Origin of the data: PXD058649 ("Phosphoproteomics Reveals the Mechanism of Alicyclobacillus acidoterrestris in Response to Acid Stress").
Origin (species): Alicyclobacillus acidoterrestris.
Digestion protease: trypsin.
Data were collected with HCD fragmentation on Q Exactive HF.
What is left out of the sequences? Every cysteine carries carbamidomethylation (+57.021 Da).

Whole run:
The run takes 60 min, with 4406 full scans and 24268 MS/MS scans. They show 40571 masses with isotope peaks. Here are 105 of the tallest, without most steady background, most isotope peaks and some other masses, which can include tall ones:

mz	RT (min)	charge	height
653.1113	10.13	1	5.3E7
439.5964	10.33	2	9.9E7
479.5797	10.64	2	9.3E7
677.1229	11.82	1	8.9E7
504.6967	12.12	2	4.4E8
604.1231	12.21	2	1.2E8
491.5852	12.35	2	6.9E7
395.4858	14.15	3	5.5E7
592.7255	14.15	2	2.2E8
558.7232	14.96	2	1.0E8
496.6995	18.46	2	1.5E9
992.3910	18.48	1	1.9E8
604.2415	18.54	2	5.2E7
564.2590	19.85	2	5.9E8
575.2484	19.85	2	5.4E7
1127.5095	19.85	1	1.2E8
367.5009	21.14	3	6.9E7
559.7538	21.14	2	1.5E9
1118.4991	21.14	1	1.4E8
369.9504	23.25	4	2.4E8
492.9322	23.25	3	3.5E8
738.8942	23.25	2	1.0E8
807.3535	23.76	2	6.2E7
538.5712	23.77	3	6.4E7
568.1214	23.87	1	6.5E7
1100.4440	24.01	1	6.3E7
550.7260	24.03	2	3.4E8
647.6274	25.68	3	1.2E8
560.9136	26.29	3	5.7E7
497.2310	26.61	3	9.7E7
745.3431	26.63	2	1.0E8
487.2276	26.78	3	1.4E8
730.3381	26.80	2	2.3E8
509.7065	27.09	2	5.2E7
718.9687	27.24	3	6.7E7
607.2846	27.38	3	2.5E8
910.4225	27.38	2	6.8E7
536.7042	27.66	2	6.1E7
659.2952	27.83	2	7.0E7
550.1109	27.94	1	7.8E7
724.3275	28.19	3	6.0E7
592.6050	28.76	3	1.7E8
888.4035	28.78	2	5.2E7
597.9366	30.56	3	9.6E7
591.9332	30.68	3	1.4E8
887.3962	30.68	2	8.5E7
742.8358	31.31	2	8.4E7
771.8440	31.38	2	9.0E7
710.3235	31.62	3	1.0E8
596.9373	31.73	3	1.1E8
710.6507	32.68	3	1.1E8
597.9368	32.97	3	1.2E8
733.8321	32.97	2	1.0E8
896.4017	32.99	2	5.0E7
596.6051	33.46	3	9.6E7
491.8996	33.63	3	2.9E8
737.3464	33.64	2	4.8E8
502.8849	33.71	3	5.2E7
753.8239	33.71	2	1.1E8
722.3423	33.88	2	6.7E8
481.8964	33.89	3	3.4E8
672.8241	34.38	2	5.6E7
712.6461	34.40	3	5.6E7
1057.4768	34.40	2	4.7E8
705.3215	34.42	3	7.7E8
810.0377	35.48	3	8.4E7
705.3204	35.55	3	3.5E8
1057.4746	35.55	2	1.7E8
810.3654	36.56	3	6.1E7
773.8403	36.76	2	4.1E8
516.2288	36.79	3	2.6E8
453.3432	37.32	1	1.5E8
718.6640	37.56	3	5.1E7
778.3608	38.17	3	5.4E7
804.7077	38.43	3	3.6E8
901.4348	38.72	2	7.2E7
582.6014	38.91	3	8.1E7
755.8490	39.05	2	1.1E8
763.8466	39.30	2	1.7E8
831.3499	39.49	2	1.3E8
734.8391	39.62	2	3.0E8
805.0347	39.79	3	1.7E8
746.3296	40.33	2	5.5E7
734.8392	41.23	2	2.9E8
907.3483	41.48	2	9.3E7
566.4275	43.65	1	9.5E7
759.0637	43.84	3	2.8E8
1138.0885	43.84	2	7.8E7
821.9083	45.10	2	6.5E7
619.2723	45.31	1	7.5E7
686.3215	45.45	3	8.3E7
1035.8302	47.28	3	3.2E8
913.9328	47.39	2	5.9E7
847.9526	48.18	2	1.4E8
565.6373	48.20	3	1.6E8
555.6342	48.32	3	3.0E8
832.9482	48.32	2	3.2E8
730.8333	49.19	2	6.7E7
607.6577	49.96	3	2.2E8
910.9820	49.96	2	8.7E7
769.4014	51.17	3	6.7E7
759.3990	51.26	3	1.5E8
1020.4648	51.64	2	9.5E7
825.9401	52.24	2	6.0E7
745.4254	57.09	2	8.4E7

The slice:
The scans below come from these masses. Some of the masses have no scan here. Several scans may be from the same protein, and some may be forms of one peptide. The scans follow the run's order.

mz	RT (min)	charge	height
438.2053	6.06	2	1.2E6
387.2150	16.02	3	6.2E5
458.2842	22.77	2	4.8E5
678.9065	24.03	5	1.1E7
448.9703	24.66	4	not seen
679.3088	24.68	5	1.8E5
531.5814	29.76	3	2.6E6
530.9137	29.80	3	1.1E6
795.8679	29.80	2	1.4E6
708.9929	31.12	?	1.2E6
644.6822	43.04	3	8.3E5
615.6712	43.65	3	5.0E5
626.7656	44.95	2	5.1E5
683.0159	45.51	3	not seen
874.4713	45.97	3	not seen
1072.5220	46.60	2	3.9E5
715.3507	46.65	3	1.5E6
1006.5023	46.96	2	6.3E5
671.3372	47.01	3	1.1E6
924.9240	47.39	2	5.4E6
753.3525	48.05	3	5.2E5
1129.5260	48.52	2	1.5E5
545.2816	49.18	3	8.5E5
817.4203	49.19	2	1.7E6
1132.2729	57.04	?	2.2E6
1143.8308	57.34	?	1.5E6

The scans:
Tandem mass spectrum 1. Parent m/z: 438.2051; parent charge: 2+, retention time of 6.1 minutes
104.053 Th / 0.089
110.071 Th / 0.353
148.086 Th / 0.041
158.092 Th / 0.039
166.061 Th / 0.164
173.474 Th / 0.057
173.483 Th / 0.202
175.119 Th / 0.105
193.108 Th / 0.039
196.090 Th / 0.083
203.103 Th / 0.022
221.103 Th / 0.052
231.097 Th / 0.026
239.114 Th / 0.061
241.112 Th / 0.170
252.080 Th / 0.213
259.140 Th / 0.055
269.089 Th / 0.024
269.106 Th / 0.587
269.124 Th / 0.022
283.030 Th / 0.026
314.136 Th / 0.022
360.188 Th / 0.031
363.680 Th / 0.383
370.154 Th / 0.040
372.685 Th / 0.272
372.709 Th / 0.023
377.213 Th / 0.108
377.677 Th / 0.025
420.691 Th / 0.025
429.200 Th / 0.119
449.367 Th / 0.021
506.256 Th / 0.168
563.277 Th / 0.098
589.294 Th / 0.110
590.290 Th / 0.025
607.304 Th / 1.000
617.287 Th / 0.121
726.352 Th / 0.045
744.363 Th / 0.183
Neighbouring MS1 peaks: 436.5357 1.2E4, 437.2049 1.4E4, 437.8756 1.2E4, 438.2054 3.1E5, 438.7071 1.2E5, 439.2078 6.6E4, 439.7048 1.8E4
Assigned peaks: 175.119 [y1], 377.213 [y3], 506.256 [y4], 607.304 [y5], 744.363 [y6], 372.685 [y6²⁺], 269.106 [b2], 370.154 [b3], 158.092 [y1-NH3], 259.140 [y2-NH3], 360.188 [y3-NH3], 589.294 [y5-H2O], 726.352 [y6-H2O], 363.680 [y6-H2O²⁺], 241.112 [a2], 429.200 [precursor-H2O²⁺], 203.103 [TT internal], 221.103 [HT-H2O internal], 231.097 [TE internal], 239.114 [HT internal], 104.053 [Imm-M], 110.071 [Imm-H]
Likeliest peptide: MHTETTR
Conf.: very strong
Not ruled out: none
From: Large ribosomal subunit assembly factor BipA (typA, T0BQD3)

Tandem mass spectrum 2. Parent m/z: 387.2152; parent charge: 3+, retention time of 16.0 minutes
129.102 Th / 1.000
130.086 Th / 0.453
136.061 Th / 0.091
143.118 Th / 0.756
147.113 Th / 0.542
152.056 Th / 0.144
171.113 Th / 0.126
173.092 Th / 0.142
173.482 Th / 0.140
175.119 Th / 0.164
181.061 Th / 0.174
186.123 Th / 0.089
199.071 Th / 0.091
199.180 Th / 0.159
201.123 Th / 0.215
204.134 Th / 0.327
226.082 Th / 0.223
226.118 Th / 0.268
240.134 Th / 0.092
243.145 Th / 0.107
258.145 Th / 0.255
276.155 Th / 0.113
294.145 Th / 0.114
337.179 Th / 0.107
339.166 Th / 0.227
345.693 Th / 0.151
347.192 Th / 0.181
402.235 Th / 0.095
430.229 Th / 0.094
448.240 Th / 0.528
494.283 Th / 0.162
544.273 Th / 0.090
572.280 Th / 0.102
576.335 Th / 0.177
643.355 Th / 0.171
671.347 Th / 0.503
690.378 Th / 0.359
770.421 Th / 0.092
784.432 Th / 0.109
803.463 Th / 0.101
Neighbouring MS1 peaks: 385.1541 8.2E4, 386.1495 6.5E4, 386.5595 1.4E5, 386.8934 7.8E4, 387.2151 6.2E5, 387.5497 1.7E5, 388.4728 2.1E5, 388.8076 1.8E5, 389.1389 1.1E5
Assigned peaks: 147.113 [y1], 276.155 [y2], 347.192 [y3], 448.240 [y4], 576.335 [y5], 690.378 [y6], 345.693 [y6²⁺], 803.463 [y7], 402.235 [y7²⁺], 129.102 [y1-H2O], 130.086 [y1-NH3], 258.145 [y2-H2O], 430.229 [y4-H2O], 337.179 [y6-NH3²⁺], 226.082 [b2-H2O], 339.166 [b3-H2O]
Likeliest peptide: QDLINKTAEK
Conf.: very strong
Not ruled out: none
From: HU family DNA-binding protein (K1I37_18000, T0CV03)

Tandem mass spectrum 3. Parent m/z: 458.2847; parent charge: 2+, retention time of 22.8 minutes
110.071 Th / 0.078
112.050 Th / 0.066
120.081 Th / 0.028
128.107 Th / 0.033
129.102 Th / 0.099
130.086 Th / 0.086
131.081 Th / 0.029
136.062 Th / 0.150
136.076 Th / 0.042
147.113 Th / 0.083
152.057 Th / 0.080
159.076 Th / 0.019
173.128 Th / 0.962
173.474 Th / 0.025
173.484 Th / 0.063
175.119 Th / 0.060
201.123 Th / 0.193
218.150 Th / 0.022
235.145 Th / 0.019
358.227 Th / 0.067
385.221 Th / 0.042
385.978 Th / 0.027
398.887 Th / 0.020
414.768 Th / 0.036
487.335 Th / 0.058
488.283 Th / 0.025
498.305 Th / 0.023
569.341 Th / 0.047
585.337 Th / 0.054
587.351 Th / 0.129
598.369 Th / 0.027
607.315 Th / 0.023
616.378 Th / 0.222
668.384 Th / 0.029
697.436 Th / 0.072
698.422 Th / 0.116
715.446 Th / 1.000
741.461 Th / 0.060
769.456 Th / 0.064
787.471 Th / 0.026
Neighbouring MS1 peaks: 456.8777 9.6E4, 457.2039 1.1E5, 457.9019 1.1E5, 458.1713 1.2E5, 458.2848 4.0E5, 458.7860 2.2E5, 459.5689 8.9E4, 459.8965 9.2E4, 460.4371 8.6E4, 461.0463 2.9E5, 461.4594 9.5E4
Assigned peaks: 147.113 [y1], 218.150 [y2], 487.335 [y4], 616.378 [y5], 715.446 [y6], 358.227 [y6²⁺], 414.768 [y7²⁺], 201.123 [b2], 585.337 [b5], 698.422 [b6], 769.456 [b7], 129.102 [y1-H2O], 130.086 [y1-NH3], 598.369 [y5-H2O], 697.436 [y6-H2O], 173.128 [a2], 741.461 [a7], 385.221 [VER internal], 498.305 [IVER internal]
Likeliest peptide: SIVERLAK
Conf.: very strong
Not ruled out: none
From: 3-ketoacyl-ACP reductase (K1I37_13760, T0BLM9)

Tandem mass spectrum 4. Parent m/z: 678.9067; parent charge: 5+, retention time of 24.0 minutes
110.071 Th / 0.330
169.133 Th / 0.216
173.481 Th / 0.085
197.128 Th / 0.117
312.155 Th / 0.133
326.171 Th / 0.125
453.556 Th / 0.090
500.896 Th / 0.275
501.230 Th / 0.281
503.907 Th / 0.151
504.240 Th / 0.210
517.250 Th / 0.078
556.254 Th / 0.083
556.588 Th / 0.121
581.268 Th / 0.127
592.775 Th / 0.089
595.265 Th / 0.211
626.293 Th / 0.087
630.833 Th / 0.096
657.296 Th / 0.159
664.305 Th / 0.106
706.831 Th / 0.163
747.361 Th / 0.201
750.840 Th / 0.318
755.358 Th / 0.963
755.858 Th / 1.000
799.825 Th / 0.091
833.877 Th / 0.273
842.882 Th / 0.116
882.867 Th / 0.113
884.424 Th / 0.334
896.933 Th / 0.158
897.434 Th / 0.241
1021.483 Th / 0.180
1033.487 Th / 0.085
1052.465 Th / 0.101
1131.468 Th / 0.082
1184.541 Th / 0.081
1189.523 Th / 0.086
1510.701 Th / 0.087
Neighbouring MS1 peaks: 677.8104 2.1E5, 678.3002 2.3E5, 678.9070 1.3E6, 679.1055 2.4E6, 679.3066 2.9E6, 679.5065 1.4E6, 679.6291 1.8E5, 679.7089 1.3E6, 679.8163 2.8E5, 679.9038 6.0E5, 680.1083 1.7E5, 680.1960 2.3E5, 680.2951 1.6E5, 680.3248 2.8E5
Assigned peaks: 747.361 [y6], 884.424 [y7], 1021.483 [y8], 1184.541 [y9], 592.775 [y9²⁺], 657.296 [y10²⁺], 706.831 [y11²⁺], 755.358 [y12²⁺], 503.907 [y12³⁺], 896.933 [y15²⁺], 799.825 [b15²⁺], 1510.701 [y27-NH3²⁺], 664.305 [b7-H3PO4], 1052.465 [b11-H3PO4], 1189.523 [b12-H3PO4], 595.265 [b12-H3PO4²⁺], 750.840 [b15-H3PO4²⁺], 842.882 [b17-H3PO4²⁺], 882.867 [b17-H2O²⁺], 169.133 [PV-CO internal], 197.128 [PV internal], 312.155 [PVD internal], 326.171 [PVE internal], 626.293 [PVEYH internal], 110.071 [Imm-H], 504.240 [y12³⁺ M+1], 755.858 [y12²⁺ M+1], 897.434 [y15²⁺ M+1]
Likeliest peptide: S(+79.97)DAHTAVHGGHHPVDPSVPVEYHHEENSLR
Conf.: weak
Not ruled out: SDAHT(+79.97)AVHGGHHPVDPSVPVEYHHEENSLR [very weak]
The doubt is over which residue is modified.
From: Quinol oxidase subunit 3 (qoxC, T0BQQ4)

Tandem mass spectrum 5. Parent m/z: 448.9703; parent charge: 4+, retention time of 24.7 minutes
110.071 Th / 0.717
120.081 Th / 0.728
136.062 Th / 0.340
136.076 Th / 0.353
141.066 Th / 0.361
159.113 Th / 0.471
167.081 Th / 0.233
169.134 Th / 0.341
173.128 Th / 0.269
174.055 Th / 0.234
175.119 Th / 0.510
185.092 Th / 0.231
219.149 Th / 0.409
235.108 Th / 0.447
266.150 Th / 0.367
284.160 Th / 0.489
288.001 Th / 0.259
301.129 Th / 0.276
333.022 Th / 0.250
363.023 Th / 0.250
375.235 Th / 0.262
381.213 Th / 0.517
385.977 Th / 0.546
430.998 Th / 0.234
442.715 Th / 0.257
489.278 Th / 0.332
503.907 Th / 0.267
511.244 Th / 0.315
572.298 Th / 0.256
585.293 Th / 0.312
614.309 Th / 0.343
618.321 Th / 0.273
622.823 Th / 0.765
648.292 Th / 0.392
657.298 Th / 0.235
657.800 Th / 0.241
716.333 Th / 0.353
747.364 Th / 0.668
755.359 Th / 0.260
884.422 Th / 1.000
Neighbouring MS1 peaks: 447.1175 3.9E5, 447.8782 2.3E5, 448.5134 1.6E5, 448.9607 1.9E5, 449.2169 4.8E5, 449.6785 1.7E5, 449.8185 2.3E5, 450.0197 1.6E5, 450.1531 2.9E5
Assigned peaks: 175.119 [y1], 375.235 [y3], 489.278 [y4], 618.321 [y5], 747.364 [y6], 884.422 [y7], 442.715 [y7²⁺], 511.244 [y8²⁺], 657.298 [y10²⁺], 755.359 [y12²⁺], 503.907 [y12³⁺], 185.092 [b2], 284.160 [b3], 381.213 [b4], 648.292 [y10-H2O²⁺], 167.081 [b2-H2O], 266.150 [b3-H2O], 301.129 [YH internal], 110.071 [Imm-H], 136.076 [Imm-Y], 657.800 [y10²⁺ M+1]
Likeliest peptide: PSVPVEYHHEENSLR
Conf.: very strong
Not ruled out: none
From: Quinol oxidase subunit 3 (qoxC, T0BQQ4)

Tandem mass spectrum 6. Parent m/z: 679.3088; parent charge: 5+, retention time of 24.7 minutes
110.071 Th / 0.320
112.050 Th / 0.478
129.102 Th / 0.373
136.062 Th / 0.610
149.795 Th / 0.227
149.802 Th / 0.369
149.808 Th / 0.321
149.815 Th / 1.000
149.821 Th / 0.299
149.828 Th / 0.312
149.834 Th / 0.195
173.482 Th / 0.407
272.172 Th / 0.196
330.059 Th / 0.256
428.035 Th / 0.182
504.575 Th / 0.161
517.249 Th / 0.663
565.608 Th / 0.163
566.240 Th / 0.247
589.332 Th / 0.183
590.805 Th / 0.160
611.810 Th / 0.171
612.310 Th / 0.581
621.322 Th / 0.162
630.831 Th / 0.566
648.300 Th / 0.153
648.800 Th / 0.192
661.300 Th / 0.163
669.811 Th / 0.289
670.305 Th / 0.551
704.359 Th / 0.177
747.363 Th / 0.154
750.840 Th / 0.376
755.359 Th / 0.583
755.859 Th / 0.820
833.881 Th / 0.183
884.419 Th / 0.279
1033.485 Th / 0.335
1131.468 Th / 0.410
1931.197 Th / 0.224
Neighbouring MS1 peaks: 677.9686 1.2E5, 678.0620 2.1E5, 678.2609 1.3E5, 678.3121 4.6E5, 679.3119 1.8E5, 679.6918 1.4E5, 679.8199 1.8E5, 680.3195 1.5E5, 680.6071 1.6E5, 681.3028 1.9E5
Assigned peaks: 747.363 [y6], 884.419 [y7], 755.359 [y12²⁺], 648.300 [y10-H2O²⁺], 750.840 [b15-H3PO4²⁺], 110.071 [Imm-H], 648.800 [y10-H2O²⁺ M+1], 755.859 [y12²⁺ M+1]
Likeliest peptide: S(+79.97)DAHTAVHGGHHPVDPSVPVEYHHEENSLR selected as M+2
Conf.: very weak
Not ruled out: SDAHT(+79.97)AVHGGHHPVDPSVPVEYHHEENSLR selected as M+2 [very weak]
The doubt is over which residue is modified.
From: Quinol oxidase subunit 3 (qoxC, T0BQQ4), if the peptide is right

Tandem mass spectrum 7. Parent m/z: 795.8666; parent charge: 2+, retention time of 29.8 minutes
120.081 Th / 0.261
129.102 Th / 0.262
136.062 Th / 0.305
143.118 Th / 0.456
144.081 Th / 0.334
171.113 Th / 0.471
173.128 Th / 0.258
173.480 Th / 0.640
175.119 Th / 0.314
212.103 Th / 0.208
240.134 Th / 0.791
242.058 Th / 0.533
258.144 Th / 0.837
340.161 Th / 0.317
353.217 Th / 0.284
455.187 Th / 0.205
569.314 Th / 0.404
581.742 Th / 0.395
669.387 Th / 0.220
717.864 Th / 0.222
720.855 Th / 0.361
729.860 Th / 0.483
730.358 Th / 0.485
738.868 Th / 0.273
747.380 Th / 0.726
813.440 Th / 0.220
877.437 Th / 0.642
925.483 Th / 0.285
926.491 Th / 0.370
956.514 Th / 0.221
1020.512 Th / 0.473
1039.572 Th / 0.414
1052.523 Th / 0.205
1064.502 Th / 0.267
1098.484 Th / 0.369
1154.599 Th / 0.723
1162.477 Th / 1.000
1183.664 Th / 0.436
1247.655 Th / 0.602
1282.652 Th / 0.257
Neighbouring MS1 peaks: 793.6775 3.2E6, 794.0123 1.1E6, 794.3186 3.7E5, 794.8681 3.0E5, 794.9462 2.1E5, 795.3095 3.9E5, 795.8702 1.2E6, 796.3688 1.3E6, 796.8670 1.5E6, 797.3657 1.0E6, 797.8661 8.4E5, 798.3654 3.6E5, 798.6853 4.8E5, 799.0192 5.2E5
Assigned peaks: 175.119 [y1], 569.314 [y5], 925.483 [y8], 212.103 [b2-H3PO4], 340.161 [b3-H3PO4], 455.187 [b4-H3PO4], 1162.477 [b10-H2O]
Likeliest peptide: T(+79.97)QQDLEQVSAHVR
Conf.: very strong
Not ruled out: none
From: 3-ketoacyl-ACP reductase (K1I37_13760, T0BLM9)

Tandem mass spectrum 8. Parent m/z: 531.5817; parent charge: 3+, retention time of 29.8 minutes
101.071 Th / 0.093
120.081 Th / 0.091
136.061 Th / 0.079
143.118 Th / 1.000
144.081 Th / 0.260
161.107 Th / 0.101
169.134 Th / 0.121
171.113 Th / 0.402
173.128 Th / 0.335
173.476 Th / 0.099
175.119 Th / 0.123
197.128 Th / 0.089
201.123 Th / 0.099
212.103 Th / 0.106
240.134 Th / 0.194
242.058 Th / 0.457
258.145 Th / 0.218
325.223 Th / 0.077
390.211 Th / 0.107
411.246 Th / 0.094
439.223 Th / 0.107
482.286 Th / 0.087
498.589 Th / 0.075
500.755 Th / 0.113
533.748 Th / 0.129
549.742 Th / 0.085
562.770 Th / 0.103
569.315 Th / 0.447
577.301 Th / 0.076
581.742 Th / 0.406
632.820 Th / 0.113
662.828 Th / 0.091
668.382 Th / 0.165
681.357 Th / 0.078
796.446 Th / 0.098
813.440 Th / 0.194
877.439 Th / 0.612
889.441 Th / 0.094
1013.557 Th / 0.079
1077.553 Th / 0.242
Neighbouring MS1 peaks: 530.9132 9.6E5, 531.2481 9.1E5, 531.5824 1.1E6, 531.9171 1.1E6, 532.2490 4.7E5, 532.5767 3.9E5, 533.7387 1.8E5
Assigned peaks: 175.119 [y1], 411.246 [y3], 482.286 [y4], 569.315 [y5], 668.382 [y6], 796.446 [y7], 577.301 [y10²⁺], 390.211 [y7-NH3²⁺], 632.820 [y11-NH3²⁺], 212.103 [b2-H3PO4], 101.071 [Imm-Q]
Likeliest peptide: T(+79.97)QQDLEQVSAHVR selected as M+2
Conf.: very strong
Not ruled out: none
From: 3-ketoacyl-ACP reductase (K1I37_13760, T0BLM9)

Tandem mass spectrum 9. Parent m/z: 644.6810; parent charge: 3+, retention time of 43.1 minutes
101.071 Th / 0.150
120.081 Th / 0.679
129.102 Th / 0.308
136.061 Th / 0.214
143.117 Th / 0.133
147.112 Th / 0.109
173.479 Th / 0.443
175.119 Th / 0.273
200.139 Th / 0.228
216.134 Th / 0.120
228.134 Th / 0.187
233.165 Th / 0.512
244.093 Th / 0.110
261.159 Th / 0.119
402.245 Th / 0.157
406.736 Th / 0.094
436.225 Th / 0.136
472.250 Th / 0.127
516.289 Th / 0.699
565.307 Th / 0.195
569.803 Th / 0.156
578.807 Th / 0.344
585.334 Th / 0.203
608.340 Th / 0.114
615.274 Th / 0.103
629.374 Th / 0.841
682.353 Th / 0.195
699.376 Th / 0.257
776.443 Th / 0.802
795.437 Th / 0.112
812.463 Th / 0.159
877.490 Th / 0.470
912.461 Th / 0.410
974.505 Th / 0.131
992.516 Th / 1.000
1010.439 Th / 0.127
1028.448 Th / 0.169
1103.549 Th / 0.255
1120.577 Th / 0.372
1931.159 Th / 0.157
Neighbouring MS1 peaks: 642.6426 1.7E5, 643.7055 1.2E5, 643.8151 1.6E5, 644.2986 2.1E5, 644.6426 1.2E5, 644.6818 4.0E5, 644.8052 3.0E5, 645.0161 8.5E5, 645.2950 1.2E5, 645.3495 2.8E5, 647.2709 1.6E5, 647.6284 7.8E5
Assigned peaks: 175.119 [y1], 402.245 [y3], 516.289 [y4], 629.374 [y5], 776.443 [y6], 877.490 [y7], 992.516 [y8], 1120.577 [y9], 216.134 [b2], 472.250 [b4], 585.334 [b5], 699.376 [b6], 812.463 [b7], 406.736 [b7²⁺], 578.807 [b10²⁺], 974.505 [y8-H2O], 1103.549 [y9-NH3], 682.353 [b6-NH3], 795.437 [b7-NH3], 569.803 [b10-H2O²⁺], 200.139 [IN-CO internal], 228.134 [IN internal], 233.165 [FL-CO internal], 244.093 [QD internal], 261.159 [FL internal], 101.071 [Imm-Q], 120.081 [Imm-F]
Likeliest peptide: SKQQINIQDTFLNQVR
Conf.: very strong
Not ruled out: none
From: RNA-binding protein Hfq (hfq, T0CKM3)

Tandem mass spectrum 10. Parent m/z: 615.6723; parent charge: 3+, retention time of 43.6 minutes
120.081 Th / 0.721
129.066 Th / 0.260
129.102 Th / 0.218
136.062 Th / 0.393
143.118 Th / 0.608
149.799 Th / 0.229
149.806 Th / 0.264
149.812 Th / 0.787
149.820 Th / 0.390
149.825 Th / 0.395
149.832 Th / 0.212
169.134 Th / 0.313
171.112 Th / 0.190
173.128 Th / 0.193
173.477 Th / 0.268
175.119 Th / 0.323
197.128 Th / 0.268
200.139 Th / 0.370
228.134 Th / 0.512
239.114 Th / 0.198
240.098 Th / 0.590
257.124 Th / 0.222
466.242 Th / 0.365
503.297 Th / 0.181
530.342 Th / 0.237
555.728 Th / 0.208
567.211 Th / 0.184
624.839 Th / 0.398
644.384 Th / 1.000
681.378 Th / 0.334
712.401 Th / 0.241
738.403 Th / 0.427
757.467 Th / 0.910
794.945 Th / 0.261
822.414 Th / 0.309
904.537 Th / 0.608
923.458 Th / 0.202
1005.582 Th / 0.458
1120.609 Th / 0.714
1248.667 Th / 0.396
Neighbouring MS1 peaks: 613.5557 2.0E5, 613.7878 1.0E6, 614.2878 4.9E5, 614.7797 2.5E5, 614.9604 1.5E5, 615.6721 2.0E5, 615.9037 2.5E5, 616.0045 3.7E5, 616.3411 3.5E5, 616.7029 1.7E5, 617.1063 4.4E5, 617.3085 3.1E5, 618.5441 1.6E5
Assigned peaks: 530.342 [y4], 644.384 [y5], 757.467 [y6], 904.537 [y7], 1005.582 [y8], 503.297 [y8²⁺], 1120.609 [y9], 1248.667 [y10], 624.839 [y10²⁺], 681.378 [y11²⁺], 738.403 [y12²⁺], 794.945 [y13²⁺], 257.124 [b2], 129.102 [y1-H2O], 239.114 [b2-H2O], 240.098 [b2-NH3], 466.242 [b4-H2O], 822.414 [b7-H2O], 923.458 [b8-H2O], 200.139 [IN-CO internal], 228.134 [IN internal], 120.081 [Imm-F]
Likeliest peptide: QQINIQDTFLNQVRK
Conf.: very strong
Not ruled out: none
From: RNA-binding protein Hfq (hfq, T0CKM3)

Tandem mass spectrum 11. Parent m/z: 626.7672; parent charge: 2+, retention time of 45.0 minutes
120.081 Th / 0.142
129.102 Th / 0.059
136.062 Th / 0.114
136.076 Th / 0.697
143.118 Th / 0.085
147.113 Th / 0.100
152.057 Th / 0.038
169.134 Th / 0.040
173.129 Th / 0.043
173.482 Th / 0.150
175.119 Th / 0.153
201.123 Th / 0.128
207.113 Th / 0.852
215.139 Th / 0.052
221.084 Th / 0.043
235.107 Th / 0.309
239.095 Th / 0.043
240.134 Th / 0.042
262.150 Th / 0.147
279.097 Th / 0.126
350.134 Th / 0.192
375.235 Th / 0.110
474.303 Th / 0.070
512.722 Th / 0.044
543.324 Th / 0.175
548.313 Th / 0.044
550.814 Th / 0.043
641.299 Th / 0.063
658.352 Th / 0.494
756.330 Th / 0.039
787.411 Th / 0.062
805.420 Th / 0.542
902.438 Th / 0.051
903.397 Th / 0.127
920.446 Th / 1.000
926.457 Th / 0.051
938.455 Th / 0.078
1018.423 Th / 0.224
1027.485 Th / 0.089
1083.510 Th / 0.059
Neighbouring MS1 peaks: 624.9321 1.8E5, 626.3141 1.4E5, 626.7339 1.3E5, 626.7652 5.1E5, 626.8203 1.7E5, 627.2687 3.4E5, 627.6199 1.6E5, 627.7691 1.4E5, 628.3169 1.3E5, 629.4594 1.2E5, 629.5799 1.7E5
Assigned peaks: 175.119 [y1], 262.150 [y2], 375.235 [y3], 474.303 [y4], 641.299 [y5], 756.330 [y6], 903.397 [y7], 1018.423 [y8], 235.107 [b2], 350.134 [b3], 543.324 [y5-H3PO4], 658.352 [y6-H3PO4], 805.420 [y7-H3PO4], 920.446 [y8-H3PO4], 1083.510 [y9-H3PO4], 207.113 [a2], 173.129 [IS-CO internal], 201.123 [IS internal], 279.097 [YD internal], 120.081 [Imm-F], 136.076 [Imm-Y]
Likeliest peptide: AYDFDS(+79.97)VISR
Conf.: very strong
Not ruled out: none
From: cysteine-S-conjugate beta-lyase (K1I37_12640, T0DCG0)

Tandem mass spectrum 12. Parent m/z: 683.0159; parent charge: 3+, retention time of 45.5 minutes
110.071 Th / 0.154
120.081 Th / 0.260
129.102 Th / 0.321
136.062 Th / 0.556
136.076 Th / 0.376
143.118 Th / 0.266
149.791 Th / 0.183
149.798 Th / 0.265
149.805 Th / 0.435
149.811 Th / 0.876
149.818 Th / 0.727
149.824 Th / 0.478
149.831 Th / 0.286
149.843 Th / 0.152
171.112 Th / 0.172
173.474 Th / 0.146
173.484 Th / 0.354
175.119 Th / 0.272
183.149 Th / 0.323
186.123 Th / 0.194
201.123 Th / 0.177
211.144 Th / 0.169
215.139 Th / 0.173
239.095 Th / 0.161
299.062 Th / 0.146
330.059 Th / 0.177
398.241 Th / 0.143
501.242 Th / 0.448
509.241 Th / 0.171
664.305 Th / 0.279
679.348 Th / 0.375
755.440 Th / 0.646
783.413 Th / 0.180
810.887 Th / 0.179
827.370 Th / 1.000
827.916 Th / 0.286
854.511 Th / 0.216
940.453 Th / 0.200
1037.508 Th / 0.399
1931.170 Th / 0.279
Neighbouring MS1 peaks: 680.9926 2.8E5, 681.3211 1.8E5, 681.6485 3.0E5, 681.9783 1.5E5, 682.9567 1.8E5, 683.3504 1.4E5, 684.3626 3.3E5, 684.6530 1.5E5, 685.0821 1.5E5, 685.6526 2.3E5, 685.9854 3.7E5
Assigned peaks: 175.119 [y1], 501.242 [y4], 664.305 [y5], 827.370 [y6], 940.453 [y7], 1037.508 [y8], 186.123 [b2], 509.241 [PTFY internal], 120.081 [Imm-F], 136.076 [Imm-Y]
Likeliest peptide: GKPTFYITTPIYYPNDR selected as M+1
Conf.: strong
Not ruled out: none
From: Methionine--tRNA ligase (metG, T0DPA1)

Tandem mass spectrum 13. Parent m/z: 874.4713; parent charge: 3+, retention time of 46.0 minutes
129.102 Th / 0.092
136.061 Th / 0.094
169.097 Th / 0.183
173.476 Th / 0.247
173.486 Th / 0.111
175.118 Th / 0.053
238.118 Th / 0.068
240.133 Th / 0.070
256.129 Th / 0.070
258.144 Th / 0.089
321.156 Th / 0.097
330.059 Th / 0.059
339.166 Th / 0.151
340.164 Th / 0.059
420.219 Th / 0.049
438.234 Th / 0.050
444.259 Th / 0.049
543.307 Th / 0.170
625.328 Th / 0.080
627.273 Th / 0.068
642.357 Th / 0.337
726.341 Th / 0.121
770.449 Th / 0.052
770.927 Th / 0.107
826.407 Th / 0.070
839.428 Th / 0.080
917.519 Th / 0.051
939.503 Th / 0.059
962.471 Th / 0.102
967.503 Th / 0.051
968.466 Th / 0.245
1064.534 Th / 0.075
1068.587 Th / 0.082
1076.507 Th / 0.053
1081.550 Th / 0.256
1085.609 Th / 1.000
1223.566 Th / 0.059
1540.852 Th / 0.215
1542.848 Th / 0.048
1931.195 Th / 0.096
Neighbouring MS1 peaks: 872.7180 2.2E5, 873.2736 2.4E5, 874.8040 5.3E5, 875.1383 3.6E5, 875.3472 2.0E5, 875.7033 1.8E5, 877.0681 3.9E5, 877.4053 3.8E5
Assigned peaks: 642.357 [y6], 770.449 [y7], 917.519 [y8], 1085.609 [y10], 543.307 [y10²⁺], 1540.852 [y15], 770.927 [y15²⁺], 340.164 [b3], 627.273 [b6], 726.341 [b7], 839.428 [b8], 968.466 [b9], 1081.550 [b10], 129.102 [y1-H2O], 625.328 [y6-NH3], 1068.587 [y10-NH3], 1064.534 [b10-NH3], 169.097 [PA internal], 238.118 [PAS-H2O internal], 256.129 [PAS internal], 444.259 [PAFK internal]
Likeliest peptide: NPQTGEVIEIPASTVPAFKPGNNLK
Conf.: strong
Not ruled out: none
From: HU family DNA-binding protein (K1I37_18000, T0CV03)

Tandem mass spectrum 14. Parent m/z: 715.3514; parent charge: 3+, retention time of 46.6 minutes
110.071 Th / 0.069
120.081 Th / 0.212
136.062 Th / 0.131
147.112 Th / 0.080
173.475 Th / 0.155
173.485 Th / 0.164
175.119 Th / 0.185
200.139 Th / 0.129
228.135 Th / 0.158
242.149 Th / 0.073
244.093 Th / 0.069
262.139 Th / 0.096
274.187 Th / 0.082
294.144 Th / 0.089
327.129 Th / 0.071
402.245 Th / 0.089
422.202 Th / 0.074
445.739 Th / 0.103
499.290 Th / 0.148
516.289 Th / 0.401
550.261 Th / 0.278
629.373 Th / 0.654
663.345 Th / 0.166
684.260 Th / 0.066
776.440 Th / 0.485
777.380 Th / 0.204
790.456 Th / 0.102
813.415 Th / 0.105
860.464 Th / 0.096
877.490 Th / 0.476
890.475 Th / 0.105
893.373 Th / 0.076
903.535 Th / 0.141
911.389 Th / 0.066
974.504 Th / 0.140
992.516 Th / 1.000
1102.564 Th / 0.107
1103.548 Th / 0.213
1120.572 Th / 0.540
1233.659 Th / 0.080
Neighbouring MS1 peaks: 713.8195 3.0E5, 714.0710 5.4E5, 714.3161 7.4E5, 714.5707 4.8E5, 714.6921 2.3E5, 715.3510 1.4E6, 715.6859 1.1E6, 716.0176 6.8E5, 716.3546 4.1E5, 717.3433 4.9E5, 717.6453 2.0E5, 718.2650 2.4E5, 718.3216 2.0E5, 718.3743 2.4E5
Assigned peaks: 175.119 [y1], 274.187 [y2], 402.245 [y3], 516.289 [y4], 629.373 [y5], 776.440 [y6], 877.490 [y7], 992.516 [y8], 1120.572 [y9], 1233.659 [y10], 860.464 [y7-NH3], 974.504 [y8-H2O], 1102.564 [y9-H2O], 1103.548 [y9-NH3], 200.139 [IN-CO internal], 228.135 [IN internal], 242.149 [QI internal], 244.093 [QD internal], 120.081 [Imm-F]
Likeliest peptide: MS(+79.97)KQQINIQDTFLNQVR selected as M+1
Conf.: very strong
Not ruled out: none
From: RNA-binding protein Hfq (hfq, T0CKM3)

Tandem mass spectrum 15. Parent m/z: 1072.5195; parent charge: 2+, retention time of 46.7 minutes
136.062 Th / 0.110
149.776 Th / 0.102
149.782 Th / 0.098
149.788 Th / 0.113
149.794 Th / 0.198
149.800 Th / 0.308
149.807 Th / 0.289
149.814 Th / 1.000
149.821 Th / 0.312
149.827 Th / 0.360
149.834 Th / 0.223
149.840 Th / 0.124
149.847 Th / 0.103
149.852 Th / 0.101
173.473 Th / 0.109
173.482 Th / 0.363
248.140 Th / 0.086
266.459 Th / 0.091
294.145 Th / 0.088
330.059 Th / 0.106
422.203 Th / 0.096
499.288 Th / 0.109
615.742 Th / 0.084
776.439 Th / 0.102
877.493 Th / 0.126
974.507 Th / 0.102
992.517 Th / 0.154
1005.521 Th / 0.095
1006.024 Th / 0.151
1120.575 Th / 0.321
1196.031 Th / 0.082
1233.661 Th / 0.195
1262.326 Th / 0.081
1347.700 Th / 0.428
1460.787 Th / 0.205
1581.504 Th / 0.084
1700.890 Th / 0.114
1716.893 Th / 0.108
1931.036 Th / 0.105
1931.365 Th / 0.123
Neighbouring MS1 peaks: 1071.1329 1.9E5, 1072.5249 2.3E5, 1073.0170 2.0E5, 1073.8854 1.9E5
Assigned peaks: 776.439 [y6], 877.493 [y7], 992.517 [y8], 1120.575 [y9], 1233.661 [y10], 1347.700 [y11], 1460.787 [y12], 1716.893 [y14], 974.507 [y8-H2O]
Likeliest peptide: MS(+79.97)KQQINIQDTFLNQVR selected as M+1
Conf.: very strong
Not ruled out: none
From: RNA-binding protein Hfq (hfq, T0CKM3)

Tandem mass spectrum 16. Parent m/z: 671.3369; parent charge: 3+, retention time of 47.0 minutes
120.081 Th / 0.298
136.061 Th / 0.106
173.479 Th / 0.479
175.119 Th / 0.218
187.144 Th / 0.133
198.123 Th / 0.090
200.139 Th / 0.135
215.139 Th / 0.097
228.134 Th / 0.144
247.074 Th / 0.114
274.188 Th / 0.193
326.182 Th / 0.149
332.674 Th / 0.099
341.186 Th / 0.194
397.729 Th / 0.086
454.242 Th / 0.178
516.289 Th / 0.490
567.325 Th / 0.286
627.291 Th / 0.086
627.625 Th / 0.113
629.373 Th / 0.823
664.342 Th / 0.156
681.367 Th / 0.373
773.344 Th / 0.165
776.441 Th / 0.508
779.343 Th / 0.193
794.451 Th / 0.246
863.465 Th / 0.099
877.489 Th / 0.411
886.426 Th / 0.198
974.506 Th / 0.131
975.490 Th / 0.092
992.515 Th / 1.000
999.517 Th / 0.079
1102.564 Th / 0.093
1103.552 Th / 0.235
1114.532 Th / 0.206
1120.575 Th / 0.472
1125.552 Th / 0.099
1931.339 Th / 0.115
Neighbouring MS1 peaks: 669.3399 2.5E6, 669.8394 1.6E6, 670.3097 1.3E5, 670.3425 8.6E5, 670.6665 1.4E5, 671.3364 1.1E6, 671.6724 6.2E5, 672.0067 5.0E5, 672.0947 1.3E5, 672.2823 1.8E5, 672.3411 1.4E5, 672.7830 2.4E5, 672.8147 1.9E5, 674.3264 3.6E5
Compared with scan 9, this peptide measures about 79.97 Da heavier. The peaks in common include scan 9's y1, y4, y5, y6, y7, y8 and y9. Moved by the same mass: that scan's b6 to 779.343.
Assigned peaks: 175.119 [y1], 274.188 [y2], 516.289 [y4], 629.373 [y5], 776.441 [y6], 877.489 [y7], 992.515 [y8], 1120.575 [y9], 779.343 [b6], 974.506 [y8-H2O], 975.490 [y8-NH3], 1102.564 [y9-H2O], 1103.552 [y9-NH3], 198.123 [b2-H3PO4], 326.182 [b3-H3PO4], 454.242 [b4-H3PO4], 567.325 [b5-H3PO4], 681.367 [b6-H3PO4], 341.186 [b6-H3PO4²⁺], 794.451 [b7-H3PO4], 397.729 [b7-H3PO4²⁺], 200.139 [IN-CO internal], 228.134 [IN internal], 120.081 [Imm-F]
Likeliest peptide: S(+79.97)KQQINIQDTFLNQVR
Conf.: very strong
Not ruled out: none
From: RNA-binding protein Hfq (hfq, T0CKM3)

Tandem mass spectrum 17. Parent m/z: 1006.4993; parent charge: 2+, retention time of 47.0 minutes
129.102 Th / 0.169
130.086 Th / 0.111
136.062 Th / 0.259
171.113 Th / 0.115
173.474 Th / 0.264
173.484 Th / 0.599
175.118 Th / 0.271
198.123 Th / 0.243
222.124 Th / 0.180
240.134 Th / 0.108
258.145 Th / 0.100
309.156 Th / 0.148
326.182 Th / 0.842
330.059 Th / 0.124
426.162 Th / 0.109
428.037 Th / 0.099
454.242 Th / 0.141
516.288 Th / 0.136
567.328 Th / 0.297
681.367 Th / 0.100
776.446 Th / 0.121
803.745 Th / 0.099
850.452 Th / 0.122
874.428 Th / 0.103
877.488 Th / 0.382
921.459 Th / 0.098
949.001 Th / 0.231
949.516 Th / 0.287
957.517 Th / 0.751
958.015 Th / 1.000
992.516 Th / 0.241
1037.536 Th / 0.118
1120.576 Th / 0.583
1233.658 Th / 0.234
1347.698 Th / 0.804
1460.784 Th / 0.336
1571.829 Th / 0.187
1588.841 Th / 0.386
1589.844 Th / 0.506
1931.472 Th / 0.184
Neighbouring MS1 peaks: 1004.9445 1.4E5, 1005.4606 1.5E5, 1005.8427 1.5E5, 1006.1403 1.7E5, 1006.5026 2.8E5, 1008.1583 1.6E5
The same neutral mass as scan 16, in a different charge state and at about the same time. The peaks in common include that scan's y1, y4, y6, y7, y8 and y9.
Assigned peaks: 175.118 [y1], 516.288 [y4], 776.446 [y6], 877.488 [y7], 992.516 [y8], 1120.576 [y9], 1233.658 [y10], 1347.698 [y11], 1460.784 [y12], 1588.841 [y13], 1571.829 [y13-NH3], 198.123 [b2-H3PO4], 326.182 [b3-H3PO4], 454.242 [b4-H3PO4], 567.328 [b5-H3PO4], 681.367 [b6-H3PO4], 1037.536 [b9-H3PO4], 957.517 [precursor-H3PO4²⁺], 958.015 [precursor-H3PO4²⁺ M+1], 1589.844 [y13 M+1]
Likeliest peptide: S(+79.97)KQQINIQDTFLNQVR
Conf.: very strong
Not ruled out: none
From: RNA-binding protein Hfq (hfq, T0CKM3)

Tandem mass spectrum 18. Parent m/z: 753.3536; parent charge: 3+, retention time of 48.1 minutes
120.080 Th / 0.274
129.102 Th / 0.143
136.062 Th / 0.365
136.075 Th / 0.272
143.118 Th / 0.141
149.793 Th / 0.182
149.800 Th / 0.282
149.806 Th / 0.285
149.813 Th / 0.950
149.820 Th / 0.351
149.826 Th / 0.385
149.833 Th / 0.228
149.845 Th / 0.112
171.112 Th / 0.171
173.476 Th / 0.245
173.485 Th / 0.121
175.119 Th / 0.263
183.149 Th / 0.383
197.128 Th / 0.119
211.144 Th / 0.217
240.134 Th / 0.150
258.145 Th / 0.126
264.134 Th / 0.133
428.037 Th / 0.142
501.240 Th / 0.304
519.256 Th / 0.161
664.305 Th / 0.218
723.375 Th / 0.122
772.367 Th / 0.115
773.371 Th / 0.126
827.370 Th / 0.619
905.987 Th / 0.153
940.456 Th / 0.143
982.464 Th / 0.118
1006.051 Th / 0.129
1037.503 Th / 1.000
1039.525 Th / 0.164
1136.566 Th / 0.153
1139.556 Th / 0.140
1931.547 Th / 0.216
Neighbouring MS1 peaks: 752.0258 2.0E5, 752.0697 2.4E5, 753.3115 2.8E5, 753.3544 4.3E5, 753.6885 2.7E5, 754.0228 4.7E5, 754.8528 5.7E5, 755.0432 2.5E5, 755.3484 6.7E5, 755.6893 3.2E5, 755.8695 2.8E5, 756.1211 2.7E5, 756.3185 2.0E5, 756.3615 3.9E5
Assigned peaks: 175.119 [y1], 501.240 [y4], 664.305 [y5], 827.370 [y6], 940.456 [y7], 1037.503 [y8], 519.256 [y8²⁺], 1039.525 [b9], 723.375 [PTFYIT internal], 120.080 [Imm-F], 136.075 [Imm-Y]
Likeliest peptide: MGKPTFYITT(+79.97)PIYYPNDR selected as M+1
Conf.: weak
Not ruled out: MGKPTFY(+79.97)ITTPIYYPNDR selected as M+1 [very weak]; MGKPT(+79.97)FYITTPIYYPNDR selected as M+1 [very weak]; MGKPTFYIT(+79.97)TPIYYPNDR selected as M+1 [very weak]
The doubt is over which residue is modified.
From: Methionine--tRNA ligase (metG, T0DPA1)

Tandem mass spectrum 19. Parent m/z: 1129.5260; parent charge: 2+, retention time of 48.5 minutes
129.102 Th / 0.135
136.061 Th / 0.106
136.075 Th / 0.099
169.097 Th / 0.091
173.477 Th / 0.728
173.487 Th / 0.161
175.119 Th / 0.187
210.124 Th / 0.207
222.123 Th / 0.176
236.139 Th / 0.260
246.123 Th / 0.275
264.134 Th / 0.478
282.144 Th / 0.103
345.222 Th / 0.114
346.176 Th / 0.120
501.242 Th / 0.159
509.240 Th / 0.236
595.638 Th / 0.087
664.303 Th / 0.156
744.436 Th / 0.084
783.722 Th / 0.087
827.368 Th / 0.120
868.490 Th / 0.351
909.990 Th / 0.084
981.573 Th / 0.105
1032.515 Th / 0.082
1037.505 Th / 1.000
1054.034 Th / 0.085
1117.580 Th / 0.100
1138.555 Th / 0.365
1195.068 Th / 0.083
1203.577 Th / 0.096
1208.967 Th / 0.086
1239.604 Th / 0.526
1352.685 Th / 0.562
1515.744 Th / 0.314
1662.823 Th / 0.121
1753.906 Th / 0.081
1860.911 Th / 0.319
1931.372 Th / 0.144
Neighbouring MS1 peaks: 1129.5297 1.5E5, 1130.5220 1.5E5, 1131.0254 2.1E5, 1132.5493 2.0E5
Assigned peaks: 175.119 [y1], 501.242 [y4], 664.303 [y5], 827.368 [y6], 1037.505 [y8], 1138.555 [y9], 1239.604 [y10], 1352.685 [y11], 1515.744 [y12], 1662.823 [y13], 136.075 [Imm-Y]
Likeliest peptide: MGKPT(+79.97)FYITTPIYYPNDR selected as M+1
Conf.: very strong
Not ruled out: none
From: Methionine--tRNA ligase (metG, T0DPA1)

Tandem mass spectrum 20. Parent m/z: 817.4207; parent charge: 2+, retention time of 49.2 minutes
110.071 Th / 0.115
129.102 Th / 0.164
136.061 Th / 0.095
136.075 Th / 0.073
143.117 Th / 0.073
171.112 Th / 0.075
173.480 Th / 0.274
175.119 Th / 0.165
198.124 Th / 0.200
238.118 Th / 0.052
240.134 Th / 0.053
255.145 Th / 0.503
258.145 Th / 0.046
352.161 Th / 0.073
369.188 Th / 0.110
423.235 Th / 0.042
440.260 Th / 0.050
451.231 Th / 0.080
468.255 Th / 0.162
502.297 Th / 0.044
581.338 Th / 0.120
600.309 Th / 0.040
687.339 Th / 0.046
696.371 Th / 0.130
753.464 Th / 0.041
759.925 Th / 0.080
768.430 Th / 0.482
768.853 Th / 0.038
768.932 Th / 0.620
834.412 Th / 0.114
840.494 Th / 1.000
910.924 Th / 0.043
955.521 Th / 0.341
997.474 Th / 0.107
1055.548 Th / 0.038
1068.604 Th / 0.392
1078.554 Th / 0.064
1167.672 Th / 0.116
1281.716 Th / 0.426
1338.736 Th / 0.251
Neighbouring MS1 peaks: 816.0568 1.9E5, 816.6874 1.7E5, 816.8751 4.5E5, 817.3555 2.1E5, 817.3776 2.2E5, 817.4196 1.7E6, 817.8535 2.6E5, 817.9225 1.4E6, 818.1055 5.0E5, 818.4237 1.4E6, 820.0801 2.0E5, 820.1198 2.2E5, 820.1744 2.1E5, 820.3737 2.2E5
Assigned peaks: 175.119 [y1], 502.297 [y4], 840.494 [y7], 955.521 [y8], 1068.604 [y9], 1167.672 [y10], 1281.716 [y11], 1338.736 [y12], 198.124 [b2-H3PO4], 255.145 [b3-H3PO4], 369.188 [b4-H3PO4], 468.255 [b5-H3PO4], 581.338 [b6-H3PO4], 696.371 [b7-H3PO4], 768.430 [precursor-H3PO4²⁺], 768.932 [precursor-H3PO4²⁺ M+1]
Likeliest peptide: S(+79.97)KGNVIDPLQLVDR
Conf.: very strong
Not ruled out: none
From: Methionine--tRNA ligase (metG, T0DPA1)

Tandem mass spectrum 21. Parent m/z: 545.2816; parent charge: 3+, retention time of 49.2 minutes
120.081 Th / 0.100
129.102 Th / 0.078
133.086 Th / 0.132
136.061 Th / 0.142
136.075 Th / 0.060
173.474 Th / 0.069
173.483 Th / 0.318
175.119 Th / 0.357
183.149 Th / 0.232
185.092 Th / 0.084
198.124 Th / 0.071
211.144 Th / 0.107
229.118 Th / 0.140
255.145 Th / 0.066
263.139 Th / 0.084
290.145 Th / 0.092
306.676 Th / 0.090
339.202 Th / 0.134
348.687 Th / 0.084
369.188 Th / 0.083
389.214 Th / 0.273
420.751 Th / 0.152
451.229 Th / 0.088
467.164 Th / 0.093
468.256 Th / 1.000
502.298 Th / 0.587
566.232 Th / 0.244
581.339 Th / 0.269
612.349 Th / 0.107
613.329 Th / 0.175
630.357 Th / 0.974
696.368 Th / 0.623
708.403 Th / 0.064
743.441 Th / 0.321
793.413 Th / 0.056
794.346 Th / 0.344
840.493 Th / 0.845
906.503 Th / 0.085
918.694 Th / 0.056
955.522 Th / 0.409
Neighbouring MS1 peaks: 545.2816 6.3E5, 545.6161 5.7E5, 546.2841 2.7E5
The same neutral mass as scan 20, in a different charge state and at about the same time. Shared peaks include that scan's y1, y4, y7 and y8.
Assigned peaks: 175.119 [y1], 290.145 [y2], 389.214 [y3], 502.298 [y4], 630.357 [y5], 743.441 [y6], 840.493 [y7], 420.751 [y7²⁺], 955.522 [y8], 467.164 [b4], 566.232 [b5], 794.346 [b7], 612.349 [y5-H2O], 613.329 [y5-NH3], 306.676 [y5-H2O²⁺], 198.124 [b2-H3PO4], 255.145 [b3-H3PO4], 369.188 [b4-H3PO4], 468.256 [b5-H3PO4], 581.339 [b6-H3PO4], 696.368 [b7-H3PO4], 348.687 [b7-H3PO4²⁺], 793.413 [b8-H3PO4], 906.503 [b9-H3PO4], 183.149 [PL-CO internal], 211.144 [PL internal], 229.118 [ID internal], 339.202 [PLQ internal]
Likeliest peptide: S(+79.97)KGNVIDPLQLVDR
Conf.: very strong
Not ruled out: none
From: Methionine--tRNA ligase (metG, T0DPA1)

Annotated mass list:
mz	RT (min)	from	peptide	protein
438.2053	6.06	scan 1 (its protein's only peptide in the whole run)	MHTETTR	typA (rests on one peptide)
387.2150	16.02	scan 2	QDLINKTAEK	HU family DNA-binding protein (T0CV03)
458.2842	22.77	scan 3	SIVERLAK	3-ketoacyl-ACP reductase (T0BLM9)
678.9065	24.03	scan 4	S(+79.97)DAHTAVHGGHHPVDPSVPVEYHHEENSLR (site uncertain)	qoxC
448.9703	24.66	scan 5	PSVPVEYHHEENSLR	qoxC
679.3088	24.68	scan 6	S(+79.97)DAHTAVHGGHHPVDPSVPVEYHHEENSLR selected as M+2 (only a guess)	qoxC, if the peptide is right
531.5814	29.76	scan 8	T(+79.97)QQDLEQVSAHVR selected as M+2	3-ketoacyl-ACP reductase (T0BLM9)
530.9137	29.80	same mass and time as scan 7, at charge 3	T(+79.97)QQDLEQVSAHVR	3-ketoacyl-ACP reductase (T0BLM9)
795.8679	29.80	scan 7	T(+79.97)QQDLEQVSAHVR	3-ketoacyl-ACP reductase (T0BLM9)
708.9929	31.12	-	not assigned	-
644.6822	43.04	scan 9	SKQQINIQDTFLNQVR	hfq
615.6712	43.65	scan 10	QQINIQDTFLNQVRK	hfq
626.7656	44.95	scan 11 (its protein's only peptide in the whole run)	AYDFDS(+79.97)VISR	cysteine-S-conjugate beta-lyase (T0DCG0) (rests on one peptide)
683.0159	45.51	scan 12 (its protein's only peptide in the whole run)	GKPTFYITTPIYYPNDR selected as M+1	metG (rests on one peptide)
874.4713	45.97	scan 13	NPQTGEVIEIPASTVPAFKPGNNLK	HU family DNA-binding protein (T0CV03)
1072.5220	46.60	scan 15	MS(+79.97)KQQINIQDTFLNQVR selected as M+1	hfq
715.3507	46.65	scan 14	MS(+79.97)KQQINIQDTFLNQVR selected as M+1	hfq
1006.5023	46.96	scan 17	S(+79.97)KQQINIQDTFLNQVR	hfq
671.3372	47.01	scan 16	S(+79.97)KQQINIQDTFLNQVR	hfq
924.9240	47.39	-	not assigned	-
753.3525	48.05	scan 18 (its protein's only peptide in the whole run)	MGKPTFYITT(+79.97)PIYYPNDR selected as M+1 (site uncertain)	metG (rests on one peptide)
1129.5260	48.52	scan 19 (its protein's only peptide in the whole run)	MGKPT(+79.97)FYITTPIYYPNDR selected as M+1	metG (rests on one peptide)
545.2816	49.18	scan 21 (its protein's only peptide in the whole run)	S(+79.97)KGNVIDPLQLVDR	metG (rests on one peptide)
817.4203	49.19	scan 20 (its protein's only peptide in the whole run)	S(+79.97)KGNVIDPLQLVDR	metG (rests on one peptide)
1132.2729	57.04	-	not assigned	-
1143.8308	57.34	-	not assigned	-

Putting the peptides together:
- Scans 2 and 13: 2 peptides of HU family DNA-binding protein (K1I37_18000, T0CV03). These scans cover residues 4-13 and 62-86 of its 90 residues.
- Scans 3, 7 and 8: 2 peptides of 3-ketoacyl-ACP reductase (K1I37_13760, T0BLM9). These scans cover residues 20-27 and 38-50 of its 239 residues.
- Scans 4 and 5: 2 peptides of Quinol oxidase subunit 3 (qoxC, T0BQQ4). These scans cover residues 2-31 of its 211 residues. Scan 6 may belong here too.
- Scans 9, 10, 14, 15, 16 and 17: 3 peptides of RNA-binding protein Hfq (hfq, T0CKM3). These scans cover residues 1-18 of its 85 residues.
- Scans 12, 18, 19, 20 and 21: 3 peptides of Methionine--tRNA ligase (metG, T0DPA1). These scans cover residues 1-18 and 305-318 of its 656 residues.